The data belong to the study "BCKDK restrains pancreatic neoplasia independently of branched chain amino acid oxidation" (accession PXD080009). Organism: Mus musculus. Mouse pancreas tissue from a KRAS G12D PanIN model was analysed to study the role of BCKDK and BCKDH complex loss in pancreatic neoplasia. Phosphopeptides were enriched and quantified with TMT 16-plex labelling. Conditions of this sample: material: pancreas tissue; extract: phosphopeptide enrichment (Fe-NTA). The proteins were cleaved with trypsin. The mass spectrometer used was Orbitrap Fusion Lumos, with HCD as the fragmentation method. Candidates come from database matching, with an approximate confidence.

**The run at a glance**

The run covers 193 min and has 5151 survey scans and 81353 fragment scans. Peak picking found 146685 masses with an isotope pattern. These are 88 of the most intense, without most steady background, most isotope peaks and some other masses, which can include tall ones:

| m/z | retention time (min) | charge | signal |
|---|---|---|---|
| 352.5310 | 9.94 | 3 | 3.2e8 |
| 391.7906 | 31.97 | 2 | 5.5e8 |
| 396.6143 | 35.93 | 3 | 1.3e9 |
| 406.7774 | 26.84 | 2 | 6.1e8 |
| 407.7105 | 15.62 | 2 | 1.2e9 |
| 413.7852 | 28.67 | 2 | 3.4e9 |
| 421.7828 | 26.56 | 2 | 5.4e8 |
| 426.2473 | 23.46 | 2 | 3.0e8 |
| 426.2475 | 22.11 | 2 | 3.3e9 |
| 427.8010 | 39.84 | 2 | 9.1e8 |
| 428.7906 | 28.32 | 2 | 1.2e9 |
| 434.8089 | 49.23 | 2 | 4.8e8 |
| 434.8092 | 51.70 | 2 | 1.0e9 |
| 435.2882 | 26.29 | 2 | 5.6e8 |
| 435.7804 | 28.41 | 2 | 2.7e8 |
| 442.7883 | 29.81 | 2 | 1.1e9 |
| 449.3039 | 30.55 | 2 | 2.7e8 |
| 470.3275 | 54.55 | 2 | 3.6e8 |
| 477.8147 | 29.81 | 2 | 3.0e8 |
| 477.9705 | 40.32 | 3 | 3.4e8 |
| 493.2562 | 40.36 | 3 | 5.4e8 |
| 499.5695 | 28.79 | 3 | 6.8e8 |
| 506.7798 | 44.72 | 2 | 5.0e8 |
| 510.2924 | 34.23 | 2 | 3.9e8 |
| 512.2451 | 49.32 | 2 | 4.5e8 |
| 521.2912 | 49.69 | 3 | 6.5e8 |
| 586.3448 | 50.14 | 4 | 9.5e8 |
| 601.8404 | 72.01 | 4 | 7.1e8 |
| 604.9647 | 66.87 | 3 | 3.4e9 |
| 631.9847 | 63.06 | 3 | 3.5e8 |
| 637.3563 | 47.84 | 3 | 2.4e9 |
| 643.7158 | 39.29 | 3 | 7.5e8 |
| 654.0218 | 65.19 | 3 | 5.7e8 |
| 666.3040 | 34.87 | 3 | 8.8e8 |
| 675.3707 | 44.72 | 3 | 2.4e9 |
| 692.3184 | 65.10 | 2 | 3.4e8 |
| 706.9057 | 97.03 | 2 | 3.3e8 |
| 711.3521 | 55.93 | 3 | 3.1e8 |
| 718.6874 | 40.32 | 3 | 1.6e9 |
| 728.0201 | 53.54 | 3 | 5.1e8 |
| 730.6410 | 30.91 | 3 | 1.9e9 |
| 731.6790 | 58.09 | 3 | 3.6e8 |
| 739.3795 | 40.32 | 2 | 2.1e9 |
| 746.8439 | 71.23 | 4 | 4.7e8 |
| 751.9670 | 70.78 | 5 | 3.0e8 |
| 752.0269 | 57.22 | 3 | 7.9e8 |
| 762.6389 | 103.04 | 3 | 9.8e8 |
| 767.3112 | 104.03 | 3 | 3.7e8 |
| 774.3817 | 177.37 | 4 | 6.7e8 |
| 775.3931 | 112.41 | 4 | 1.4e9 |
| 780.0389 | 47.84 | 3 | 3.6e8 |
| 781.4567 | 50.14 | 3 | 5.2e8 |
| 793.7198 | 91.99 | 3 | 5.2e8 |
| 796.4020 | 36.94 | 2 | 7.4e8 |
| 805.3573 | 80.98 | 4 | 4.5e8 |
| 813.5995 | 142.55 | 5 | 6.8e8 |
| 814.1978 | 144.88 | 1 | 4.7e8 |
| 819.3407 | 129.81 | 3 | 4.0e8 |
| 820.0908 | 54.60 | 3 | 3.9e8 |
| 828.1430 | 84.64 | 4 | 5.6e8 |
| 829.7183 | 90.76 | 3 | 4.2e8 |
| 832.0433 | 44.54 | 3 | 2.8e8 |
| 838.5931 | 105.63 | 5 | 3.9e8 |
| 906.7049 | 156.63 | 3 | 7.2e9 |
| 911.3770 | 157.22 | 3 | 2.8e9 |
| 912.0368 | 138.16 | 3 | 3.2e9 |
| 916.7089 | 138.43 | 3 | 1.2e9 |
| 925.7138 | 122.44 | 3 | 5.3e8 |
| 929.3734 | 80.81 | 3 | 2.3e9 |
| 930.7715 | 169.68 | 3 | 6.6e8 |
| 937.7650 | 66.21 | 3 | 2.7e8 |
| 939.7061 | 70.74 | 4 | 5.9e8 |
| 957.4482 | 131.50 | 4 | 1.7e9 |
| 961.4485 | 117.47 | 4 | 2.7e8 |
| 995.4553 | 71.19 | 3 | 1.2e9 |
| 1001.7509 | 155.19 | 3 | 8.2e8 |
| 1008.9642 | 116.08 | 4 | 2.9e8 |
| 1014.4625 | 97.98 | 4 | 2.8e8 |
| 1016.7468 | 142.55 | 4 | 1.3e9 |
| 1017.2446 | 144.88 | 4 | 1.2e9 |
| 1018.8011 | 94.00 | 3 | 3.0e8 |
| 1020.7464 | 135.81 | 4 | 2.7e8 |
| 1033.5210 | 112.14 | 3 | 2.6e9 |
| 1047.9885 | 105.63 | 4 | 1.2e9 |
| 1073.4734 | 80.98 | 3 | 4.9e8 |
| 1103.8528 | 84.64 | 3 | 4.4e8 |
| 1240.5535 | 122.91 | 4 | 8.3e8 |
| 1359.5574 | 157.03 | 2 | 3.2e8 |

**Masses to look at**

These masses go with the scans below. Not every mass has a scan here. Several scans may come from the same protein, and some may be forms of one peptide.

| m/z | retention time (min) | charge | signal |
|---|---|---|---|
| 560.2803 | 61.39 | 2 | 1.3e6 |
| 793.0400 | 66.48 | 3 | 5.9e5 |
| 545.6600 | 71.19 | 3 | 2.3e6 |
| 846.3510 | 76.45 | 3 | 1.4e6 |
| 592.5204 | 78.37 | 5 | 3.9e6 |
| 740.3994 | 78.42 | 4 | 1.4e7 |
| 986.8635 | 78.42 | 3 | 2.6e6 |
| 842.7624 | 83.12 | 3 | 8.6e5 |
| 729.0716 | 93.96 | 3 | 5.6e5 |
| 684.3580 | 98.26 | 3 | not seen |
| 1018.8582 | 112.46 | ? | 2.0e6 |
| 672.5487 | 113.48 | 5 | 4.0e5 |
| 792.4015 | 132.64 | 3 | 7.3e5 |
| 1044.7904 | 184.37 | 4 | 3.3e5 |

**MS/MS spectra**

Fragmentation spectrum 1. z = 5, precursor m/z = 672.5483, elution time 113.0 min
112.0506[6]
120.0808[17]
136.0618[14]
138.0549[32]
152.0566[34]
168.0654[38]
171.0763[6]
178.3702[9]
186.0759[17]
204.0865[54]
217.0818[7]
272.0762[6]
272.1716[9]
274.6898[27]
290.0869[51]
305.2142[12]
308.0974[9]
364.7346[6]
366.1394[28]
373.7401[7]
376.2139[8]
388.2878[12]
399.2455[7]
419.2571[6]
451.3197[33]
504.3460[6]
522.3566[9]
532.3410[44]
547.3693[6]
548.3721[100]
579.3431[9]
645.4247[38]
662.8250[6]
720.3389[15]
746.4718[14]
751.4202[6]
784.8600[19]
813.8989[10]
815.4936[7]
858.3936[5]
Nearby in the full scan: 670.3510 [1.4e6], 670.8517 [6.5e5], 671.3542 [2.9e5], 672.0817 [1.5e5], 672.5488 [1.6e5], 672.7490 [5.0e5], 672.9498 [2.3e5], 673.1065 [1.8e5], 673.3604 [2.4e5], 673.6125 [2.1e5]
Peptide candidates:
1. [+304.2071]-GGLLTSEEDSGFSTS[+79.9663]PK[+304.2071]DNSLPK[+304.2071], 30%
2. [+304.2071]-GGLLTS[+79.9663]EEDSGFSTSPK[+304.2071]DNSLPK[+304.2071], 15%
3. [+304.2071]-GGLLTSEEDSGFSTSPK[+304.2071]DNS[+79.9663]LPK[+304.2071], 15%
4. [+304.2071]-GGLLTSEEDS[+79.9663]GFSTSPK[+304.2071]DNSLPK[+304.2071], 10%
Source protein: Zinc finger protein 148 (Znf148, Q61624), if the peptide is right
Assigned peaks for the leading candidate: 120.0808 (Imm-F) | 274.6898 (y2++) | 305.2142 (tag ion) | 419.2571 (b2) | 451.3197 (y1) | 504.3460 (a3) | 532.3410 (b3) | 548.3721 (y2) | 645.4247 (b4) | 746.4718 (b5) | 815.4936 (b6-H2O)

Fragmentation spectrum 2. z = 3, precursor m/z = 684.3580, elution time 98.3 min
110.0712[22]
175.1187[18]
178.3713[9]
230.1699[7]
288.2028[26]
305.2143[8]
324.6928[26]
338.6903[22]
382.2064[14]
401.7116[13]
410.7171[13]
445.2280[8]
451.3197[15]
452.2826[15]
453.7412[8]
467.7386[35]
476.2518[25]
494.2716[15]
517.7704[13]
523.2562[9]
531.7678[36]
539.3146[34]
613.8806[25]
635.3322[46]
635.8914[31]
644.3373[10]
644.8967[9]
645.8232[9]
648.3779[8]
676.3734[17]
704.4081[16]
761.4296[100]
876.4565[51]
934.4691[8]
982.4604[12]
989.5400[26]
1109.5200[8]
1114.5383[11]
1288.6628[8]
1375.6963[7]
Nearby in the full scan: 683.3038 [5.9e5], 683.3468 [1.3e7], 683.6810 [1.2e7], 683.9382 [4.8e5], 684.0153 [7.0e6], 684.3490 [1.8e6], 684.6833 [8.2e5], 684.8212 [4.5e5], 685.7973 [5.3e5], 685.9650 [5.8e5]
Peptide candidates:
1. [+304.2071]-FSHSGNQLDGPITAFR, 99%
Source protein: Zymogen granule membrane protein 16 (Zg16, Q8K0C5)
Assigned peaks: 110.0712 (Imm-H) | 175.1187 (y1) | 305.2143 (tag ion) | 338.6903 (b3++) | 382.2064 (b4++) | 401.7116 (b5-H2O++) | 410.7171 (b5++) | 452.2826 (b1) | 467.7386 (b6++) | 494.2716 (y4) | 523.2562 (b7-NH3++) | 531.7678 (b7++) | 539.3146 (b2) | 645.8232 (b9++) | 648.3779 (a3) | 676.3734 (b3) | 704.4081 (y6) | 761.4296 (y7) | 876.4565 (y8) | 934.4691 (b6) | 989.5400 (y9) | 1288.6628 (y12) | 1375.6963 (y13)

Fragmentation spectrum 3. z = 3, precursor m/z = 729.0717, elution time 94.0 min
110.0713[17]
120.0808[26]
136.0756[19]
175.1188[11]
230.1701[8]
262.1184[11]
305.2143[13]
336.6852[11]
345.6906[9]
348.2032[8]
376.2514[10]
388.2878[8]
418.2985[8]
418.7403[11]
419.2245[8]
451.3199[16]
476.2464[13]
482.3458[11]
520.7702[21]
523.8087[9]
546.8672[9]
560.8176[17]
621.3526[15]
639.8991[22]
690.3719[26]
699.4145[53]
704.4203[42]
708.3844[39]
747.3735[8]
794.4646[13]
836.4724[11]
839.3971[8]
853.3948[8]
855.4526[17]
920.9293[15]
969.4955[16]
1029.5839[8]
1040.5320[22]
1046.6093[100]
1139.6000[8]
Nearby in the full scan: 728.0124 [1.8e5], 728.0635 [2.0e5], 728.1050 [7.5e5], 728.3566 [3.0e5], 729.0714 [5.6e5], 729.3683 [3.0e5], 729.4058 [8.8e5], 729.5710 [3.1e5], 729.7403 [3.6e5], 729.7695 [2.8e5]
Peptide candidates:
1. [+304.2071]-ASGTSFNAVPLHPNTVLR, 99%
Source protein: Zymogen granule membrane protein 16 (Zg16, Q8K0C5)
Assigned peaks: 110.0713 (Imm-H) | 120.0808 (Imm-F) | 175.1188 (y1) | 262.1184 (int(FN)) | 305.2143 (tag ion) | 348.2032 (int(PLH)) | 376.2514 (b1) | 418.7403 (y7++) | 523.8087 (y9++) | 621.3526 (b4) | 690.3719 (b5-H2O) | 699.4145 (y6) | 708.3844 (b5) | 836.4724 (y7) | 855.4526 (b6) | 969.4955 (b7) | 1029.5839 (y9-NH3) | 1040.5320 (b8) | 1046.6093 (y9) | 1139.6000 (b9)

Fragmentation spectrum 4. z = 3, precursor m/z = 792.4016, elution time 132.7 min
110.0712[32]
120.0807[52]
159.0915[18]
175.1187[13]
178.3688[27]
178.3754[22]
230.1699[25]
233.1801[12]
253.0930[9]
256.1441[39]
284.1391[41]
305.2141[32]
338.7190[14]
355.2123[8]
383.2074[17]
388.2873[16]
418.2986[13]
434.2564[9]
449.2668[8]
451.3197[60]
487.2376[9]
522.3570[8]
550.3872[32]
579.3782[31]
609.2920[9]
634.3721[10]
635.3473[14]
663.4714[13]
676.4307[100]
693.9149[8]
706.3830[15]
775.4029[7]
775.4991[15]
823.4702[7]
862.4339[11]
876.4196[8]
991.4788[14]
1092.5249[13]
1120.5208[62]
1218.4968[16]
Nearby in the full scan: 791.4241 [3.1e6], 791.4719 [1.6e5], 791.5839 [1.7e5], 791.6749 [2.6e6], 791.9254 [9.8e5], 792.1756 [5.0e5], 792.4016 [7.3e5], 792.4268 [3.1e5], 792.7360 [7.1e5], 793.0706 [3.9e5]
Peptide candidates:
1. [+304.2071]-GSWAS[+79.9663]SEEPWVVPGAK[+304.2071], 65%
2. [+304.2071]-GSWASS[+79.9663]EEPWVVPGAK[+304.2071], 35%
Source protein: ABI family member 3 binding protein (Abi3bp, A0A338P6S8)
Assigned peaks for the leading candidate: 159.0915 (Imm-W) | 256.1441 (int(PW-CO)) | 284.1391 (int(PW)) | 305.2141 (tag ion) | 338.7190 (y4++) | 383.2074 (int(PWV)) | 449.2668 (b2) | 451.3197 (y1) | 522.3570 (y2) | 579.3782 (y3) | 635.3473 (b3) | 676.4307 (y4) | 706.3830 (b4) | 775.4029 (b5-H3PO4) | 775.4991 (y5) | 862.4339 (b6-H3PO4) | 991.4788 (b7-H3PO4) | 1120.5208 (b8-H3PO4) | 1218.4968 (b8)

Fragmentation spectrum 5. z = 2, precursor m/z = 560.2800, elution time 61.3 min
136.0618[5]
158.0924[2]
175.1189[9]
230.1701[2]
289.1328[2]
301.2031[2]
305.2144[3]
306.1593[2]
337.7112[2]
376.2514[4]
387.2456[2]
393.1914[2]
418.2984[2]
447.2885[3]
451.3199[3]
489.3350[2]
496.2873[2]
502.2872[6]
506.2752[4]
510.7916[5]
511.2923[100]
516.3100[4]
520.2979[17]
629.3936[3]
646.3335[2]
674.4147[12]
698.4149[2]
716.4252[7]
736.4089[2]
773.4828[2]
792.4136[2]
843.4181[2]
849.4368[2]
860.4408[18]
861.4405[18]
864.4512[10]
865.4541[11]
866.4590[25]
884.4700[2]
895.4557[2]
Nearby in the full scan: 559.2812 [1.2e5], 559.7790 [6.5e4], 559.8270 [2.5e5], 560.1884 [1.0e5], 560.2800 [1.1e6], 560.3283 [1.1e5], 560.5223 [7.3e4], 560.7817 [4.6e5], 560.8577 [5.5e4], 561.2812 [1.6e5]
Peptide candidates:
1. [+304.2071]-AAS[+79.9663]LSMR, 99%
Source protein: BCL2/adenovirus E1B 19 kDa protein-interacting protein 3-like (Bnip3l, Q9Z2F7)
Assigned peaks: 158.0924 (y1-NH3) | 175.1189 (y1) | 289.1328 (y2-NH3) | 305.2144 (tag ion) | 306.1593 (y2) | 376.2514 (b1) | 393.1914 (y3) | 447.2885 (b2) | 506.2752 (y4) | 511.2923 (prec-H3PO4++) | 516.3100 (b3-H3PO4) | 629.3936 (b4-H3PO4) | 646.3335 (y6-H3PO4) | 716.4252 (b5-H3PO4)

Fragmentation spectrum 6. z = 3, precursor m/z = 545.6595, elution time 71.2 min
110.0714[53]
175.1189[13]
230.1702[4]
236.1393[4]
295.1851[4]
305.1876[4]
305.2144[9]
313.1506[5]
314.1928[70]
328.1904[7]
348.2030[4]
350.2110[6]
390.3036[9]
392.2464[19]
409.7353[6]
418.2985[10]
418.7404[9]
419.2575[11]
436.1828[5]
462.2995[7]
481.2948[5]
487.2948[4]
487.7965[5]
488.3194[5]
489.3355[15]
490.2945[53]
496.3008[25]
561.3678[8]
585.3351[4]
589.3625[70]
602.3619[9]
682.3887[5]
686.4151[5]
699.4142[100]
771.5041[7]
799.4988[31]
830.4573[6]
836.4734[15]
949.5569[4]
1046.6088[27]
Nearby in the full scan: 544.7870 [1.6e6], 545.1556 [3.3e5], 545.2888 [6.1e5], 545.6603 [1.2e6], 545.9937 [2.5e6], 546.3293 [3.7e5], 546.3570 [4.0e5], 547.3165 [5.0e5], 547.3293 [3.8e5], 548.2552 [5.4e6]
Relative to scan 3, this peptide measures about 550.24 Da lighter. Recurring here: scan 3's y1, y6, y7, y7++ and y9. Shifted by that mass: scan 3's b7 to 419.2575 (b1 here), b8 to 490.2945 (b2 here), b9 to 589.3625 (b3 here).
Peptide candidates:
1. [+304.2071]-NAVPLHPNTVLR, 99%
Source protein: Zymogen granule membrane protein 16 (Zg16, Q8K0C5)
Assigned peaks: 110.0714 (Imm-H) | 175.1189 (y1) | 305.2144 (tag ion) | 313.1506 (int(PNT)) | 348.2030 (int(PLH)) | 350.2110 (y6++) | 409.7353 (y7-H2O++) | 418.7404 (y7++) | 419.2575 (b1) | 462.2995 (a2) | 488.3194 (y4) | 490.2945 (b2) | 561.3678 (a3) | 585.3351 (y5-NH3) | 589.3625 (b3) | 602.3619 (y5) | 682.3887 (y6-NH3) | 686.4151 (b4) | 699.4142 (y6) | 771.5041 (a5) | 799.4988 (b5) | 836.4734 (y7) | 949.5569 (y8) | 1046.6088 (y9)

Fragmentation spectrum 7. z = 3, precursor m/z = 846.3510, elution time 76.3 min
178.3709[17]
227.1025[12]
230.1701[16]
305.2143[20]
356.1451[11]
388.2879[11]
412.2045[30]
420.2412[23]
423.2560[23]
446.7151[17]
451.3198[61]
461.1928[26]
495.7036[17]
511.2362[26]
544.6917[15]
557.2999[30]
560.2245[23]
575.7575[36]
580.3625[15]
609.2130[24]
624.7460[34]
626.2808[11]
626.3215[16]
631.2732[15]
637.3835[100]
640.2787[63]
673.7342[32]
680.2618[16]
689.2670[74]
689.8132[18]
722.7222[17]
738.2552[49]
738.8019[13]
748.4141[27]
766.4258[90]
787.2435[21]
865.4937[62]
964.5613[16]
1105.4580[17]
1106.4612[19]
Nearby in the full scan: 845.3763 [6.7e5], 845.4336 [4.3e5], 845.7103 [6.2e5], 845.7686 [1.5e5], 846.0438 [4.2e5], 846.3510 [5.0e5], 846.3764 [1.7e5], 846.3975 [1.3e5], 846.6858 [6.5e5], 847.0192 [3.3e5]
Peptide candidates:
1. [+304.2071]-DHS[+79.9663]S[+79.9663]QS[+79.9663]EEEVVEGEK[+304.2071], 98%
Source protein: BCL2/adenovirus E1B 19 kDa protein-interacting protein 3-like (Bnip3l, Q9Z2F7)
Assigned peaks: 305.2143 (tag ion) | 420.2412 (b1) | 451.3198 (y1) | 461.1928 (b5-H3PO4++) | 544.6917 (b6-H3PO4++) | 557.2999 (b2) | 580.3625 (y2) | 609.2130 (b7-H3PO4++) | 626.3215 (b3-H3PO4) | 637.3835 (y3) | 673.7342 (b8-H3PO4++) | 722.7222 (b8++) | 738.2552 (b9-H3PO4++) | 748.4141 (y4-H2O) | 766.4258 (y4) | 787.2435 (b9++) | 865.4937 (y5) | 964.5613 (y6)

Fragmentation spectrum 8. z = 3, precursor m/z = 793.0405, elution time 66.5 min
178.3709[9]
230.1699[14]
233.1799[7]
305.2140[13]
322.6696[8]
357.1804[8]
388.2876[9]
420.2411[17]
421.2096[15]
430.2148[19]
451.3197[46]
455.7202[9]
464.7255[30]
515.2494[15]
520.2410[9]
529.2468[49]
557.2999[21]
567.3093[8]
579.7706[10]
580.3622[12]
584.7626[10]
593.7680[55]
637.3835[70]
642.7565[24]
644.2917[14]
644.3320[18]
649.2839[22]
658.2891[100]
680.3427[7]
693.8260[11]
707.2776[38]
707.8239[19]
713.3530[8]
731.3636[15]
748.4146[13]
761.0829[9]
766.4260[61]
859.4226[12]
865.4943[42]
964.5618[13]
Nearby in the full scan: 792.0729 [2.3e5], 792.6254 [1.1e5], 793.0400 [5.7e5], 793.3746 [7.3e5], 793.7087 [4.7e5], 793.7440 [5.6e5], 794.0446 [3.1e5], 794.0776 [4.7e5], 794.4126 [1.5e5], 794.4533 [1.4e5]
Compared with scan 7, this peptide measures about 159.93 Da lighter. The peaks in common include scan 7's b1, b2, y1, y2, y3, y4, y5 and y6. Moved by the same mass, divided by the ion's charge: scan 7's b8++ to 642.7565, b9++ to 707.2776.
Peptide candidates:
1. [+304.2071]-DHSSQS[+79.9663]EEEVVEGEK[+304.2071], 98%
Source protein: BCL2/adenovirus E1B 19 kDa protein-interacting protein 3-like (Bnip3l, Q9Z2F7)
Assigned peaks: 305.2140 (tag ion) | 322.6696 (b3++) | 357.1804 (b4-H2O++) | 420.2411 (b1) | 421.2096 (b5-H2O++) | 430.2148 (b5++) | 451.3197 (y1) | 464.7255 (b6-H3PO4++) | 529.2468 (b7-H3PO4++) | 557.2999 (b2) | 580.3622 (y2) | 593.7680 (b8-H3PO4++) | 637.3835 (y3) | 642.7565 (b8++) | 644.3320 (b3) | 658.2891 (b9-H3PO4++) | 707.2776 (b9++) | 707.8239 (b10-H3PO4++) | 713.3530 (b4-H2O) | 731.3636 (b4) | 748.4146 (y4-H2O) | 766.4260 (y4) | 859.4226 (b5) | 865.4943 (y5) | 964.5618 (y6)

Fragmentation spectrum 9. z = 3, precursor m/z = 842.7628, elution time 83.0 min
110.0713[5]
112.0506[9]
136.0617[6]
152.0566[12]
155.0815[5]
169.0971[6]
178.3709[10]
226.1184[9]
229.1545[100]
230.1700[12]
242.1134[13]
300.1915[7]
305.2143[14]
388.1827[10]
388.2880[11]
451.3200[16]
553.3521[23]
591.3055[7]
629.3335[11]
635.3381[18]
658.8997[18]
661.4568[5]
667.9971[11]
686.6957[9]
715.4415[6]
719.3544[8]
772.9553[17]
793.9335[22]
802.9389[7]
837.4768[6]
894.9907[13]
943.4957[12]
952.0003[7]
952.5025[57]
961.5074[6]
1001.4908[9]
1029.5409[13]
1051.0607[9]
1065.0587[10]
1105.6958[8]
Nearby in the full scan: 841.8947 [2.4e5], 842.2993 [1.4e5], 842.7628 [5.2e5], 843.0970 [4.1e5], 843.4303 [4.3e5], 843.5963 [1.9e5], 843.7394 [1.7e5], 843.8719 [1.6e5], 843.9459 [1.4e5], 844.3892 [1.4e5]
Peptide candidates:
1. [+304.2071]-RK[+304.2071]PDQT[+79.9663]LDEDDPGAAPL, 99%
Source protein: Basigin (Bsg, P18572)
Assigned peaks: 155.0815 (int(PG)) | 169.0971 (int(AP)) | 226.1184 (int(PGA)) | 229.1545 (y2) | 300.1915 (y3) | 305.2143 (tag ion) | 553.3521 (b4++) | 658.8997 (b6-H3PO4++) | 715.4415 (b7-H3PO4++) | 772.9553 (b8-H3PO4++) | 837.4768 (b9-H3PO4++) | 894.9907 (b10-H3PO4++) | 952.5025 (b11-H3PO4++) | 1001.4908 (b11++) | 1029.5409 (b13-H3PO4++) | 1065.0587 (b14-H3PO4++) | 1105.6958 (b4)

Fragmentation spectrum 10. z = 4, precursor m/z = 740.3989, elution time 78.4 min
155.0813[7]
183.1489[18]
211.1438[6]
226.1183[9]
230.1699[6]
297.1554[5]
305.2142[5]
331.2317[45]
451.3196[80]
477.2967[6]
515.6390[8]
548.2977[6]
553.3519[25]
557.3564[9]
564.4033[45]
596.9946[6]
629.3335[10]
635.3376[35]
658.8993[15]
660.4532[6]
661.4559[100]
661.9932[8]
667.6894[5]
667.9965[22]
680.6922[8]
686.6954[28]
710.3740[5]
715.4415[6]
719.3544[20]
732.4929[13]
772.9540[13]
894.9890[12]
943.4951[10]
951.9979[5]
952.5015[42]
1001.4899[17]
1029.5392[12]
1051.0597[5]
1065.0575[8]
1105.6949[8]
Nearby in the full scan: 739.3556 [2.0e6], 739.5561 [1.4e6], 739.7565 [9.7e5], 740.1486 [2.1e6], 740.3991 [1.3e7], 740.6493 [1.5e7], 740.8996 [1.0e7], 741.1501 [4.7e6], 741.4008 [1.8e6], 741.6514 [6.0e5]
Relative to scan 9, this peptide measures about 432.30 Da heavier. Shared peaks include scan 9's b4, b4++ and b11++. Moved by the same mass: that scan's y2 to 661.4559 (y3 here), y3 to 732.4929 (y4 here).
Peptide candidates:
1. [+304.2071]-RK[+304.2071]PDQT[+79.9663]LDEDDPGAAPLK[+304.2071], 99%
Source protein: Basigin (Bsg, P18572)
Assigned peaks: 155.0813 (int(PG)) | 183.1489 (int(PL-CO)) | 211.1438 (int(PL)) | 226.1183 (int(PGA)) | 297.1554 (int(PGAA)) | 305.2142 (tag ion) | 331.2317 (y3++) | 451.3196 (y1) | 548.2977 (b8+++) | 553.3519 (b4++) | 564.4033 (y2) | 658.8993 (b6-H3PO4++) | 661.4559 (y3) | 667.9965 (b11+++) | 715.4415 (b7-H3PO4++) | 719.3544 (b13+++) | 732.4929 (y4) | 772.9540 (b8-H3PO4++) | 894.9890 (b10-H3PO4++) | 952.5015 (b11-H3PO4++) | 1001.4899 (b11++) | 1029.5392 (b13-H3PO4++) | 1065.0575 (b14-H3PO4++) | 1105.6949 (b4)

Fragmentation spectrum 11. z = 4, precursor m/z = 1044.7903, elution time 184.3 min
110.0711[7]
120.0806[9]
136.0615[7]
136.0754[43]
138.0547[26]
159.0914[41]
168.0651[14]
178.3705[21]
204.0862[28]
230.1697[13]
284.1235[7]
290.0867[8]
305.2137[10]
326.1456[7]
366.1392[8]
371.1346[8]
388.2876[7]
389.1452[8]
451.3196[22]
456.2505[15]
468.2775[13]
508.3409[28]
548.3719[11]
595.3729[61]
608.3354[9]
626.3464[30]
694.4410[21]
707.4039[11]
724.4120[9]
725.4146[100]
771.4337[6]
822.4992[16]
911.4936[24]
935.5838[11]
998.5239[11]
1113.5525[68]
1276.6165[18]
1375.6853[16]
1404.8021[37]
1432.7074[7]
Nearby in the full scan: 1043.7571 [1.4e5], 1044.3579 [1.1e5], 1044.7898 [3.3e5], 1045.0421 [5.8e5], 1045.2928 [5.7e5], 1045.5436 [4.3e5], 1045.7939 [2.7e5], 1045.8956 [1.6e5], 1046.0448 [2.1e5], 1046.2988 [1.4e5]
Peptide candidates:
1. [+304.2071]-YGTVWSDYVGGTQGDLEEIFLHPGESVIQVSGK[+304.2071], 99%
Source protein: Zymogen granule membrane protein 16 (Zg16, Q8K0C5)
Assigned peaks: 110.0711 (Imm-H) | 120.0806 (Imm-F) | 136.0754 (Imm-Y) | 159.0914 (Imm-W) | 284.1235 (int(PGE)) | 305.2137 (tag ion) | 371.1346 (int(WSD-H2O)) | 389.1452 (int(WSD)) | 451.3196 (y1) | 468.2775 (b1) | 508.3409 (y2) | 595.3729 (y3) | 608.3354 (b3-H2O) | 626.3464 (b3) | 694.4410 (y4) | 707.4039 (b4-H2O) | 725.4146 (b4) | 771.4337 (y12++) | 822.4992 (y5) | 911.4936 (b5) | 935.5838 (y6) | 998.5239 (b6) | 1113.5525 (b7) | 1276.6165 (b8) | 1375.6853 (b9) | 1404.8021 (y11) | 1432.7074 (b10)

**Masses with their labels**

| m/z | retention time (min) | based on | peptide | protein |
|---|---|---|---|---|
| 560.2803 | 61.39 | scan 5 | [+304.2071]-AAS[+79.9663]LSMR | Bnip3l |
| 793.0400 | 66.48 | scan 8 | [+304.2071]-DHSSQS[+79.9663]EEEVVEGEK[+304.2071] | Bnip3l |
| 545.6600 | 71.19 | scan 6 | [+304.2071]-NAVPLHPNTVLR | Zg16 |
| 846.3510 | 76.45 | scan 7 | [+304.2071]-DHS[+79.9663]S[+79.9663]QS[+79.9663]EEEVVEGEK[+304.2071] | Bnip3l |
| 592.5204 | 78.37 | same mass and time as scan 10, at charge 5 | [+304.2071]-RK[+304.2071]PDQT[+79.9663]LDEDDPGAAPLK[+304.2071] | Bsg |
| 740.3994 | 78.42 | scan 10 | [+304.2071]-RK[+304.2071]PDQT[+79.9663]LDEDDPGAAPLK[+304.2071] | Bsg |
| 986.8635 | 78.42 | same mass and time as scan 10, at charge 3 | [+304.2071]-RK[+304.2071]PDQT[+79.9663]LDEDDPGAAPLK[+304.2071] | Bsg |
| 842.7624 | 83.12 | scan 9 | [+304.2071]-RK[+304.2071]PDQT[+79.9663]LDEDDPGAAPL | Bsg |
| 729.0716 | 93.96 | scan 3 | [+304.2071]-ASGTSFNAVPLHPNTVLR | Zg16 |
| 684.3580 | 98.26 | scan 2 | [+304.2071]-FSHSGNQLDGPITAFR | Zg16 |
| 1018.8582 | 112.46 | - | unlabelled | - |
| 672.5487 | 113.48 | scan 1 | [+304.2071]-GGLLTSEEDSGFSTS[+79.9663]PK[+304.2071]DNSLPK[+304.2071] (only a guess) | Znf148, if the peptide is right |
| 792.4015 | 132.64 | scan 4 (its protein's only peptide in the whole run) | [+304.2071]-GSWAS[+79.9663]SEEPWVVPGAK[+304.2071] (site uncertain) | Abi3bp (rests on one peptide) |
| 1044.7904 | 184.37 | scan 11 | [+304.2071]-YGTVWSDYVGGTQGDLEEIFLHPGESVIQVSGK[+304.2071] | Zg16 |

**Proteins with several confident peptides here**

- Scans 2, 3, 6 and 11: 4 peptides of Zymogen granule membrane protein 16 (Zg16, Q8K0C5). These scans cover residues 38-53, 68-100 and 123-140 of its 167 residues.
- Scans 5, 7 and 8: 2 peptides of BCL2/adenovirus E1B 19 kDa protein-interacting protein 3-like (Bnip3l, Q9Z2F7). These scans cover residues 114-128 and 163-169 of its 218 residues.
- Scans 9 and 10: 2 peptides of Basigin (Bsg, P18572). These scans cover residues 353-370 of its 389 residues.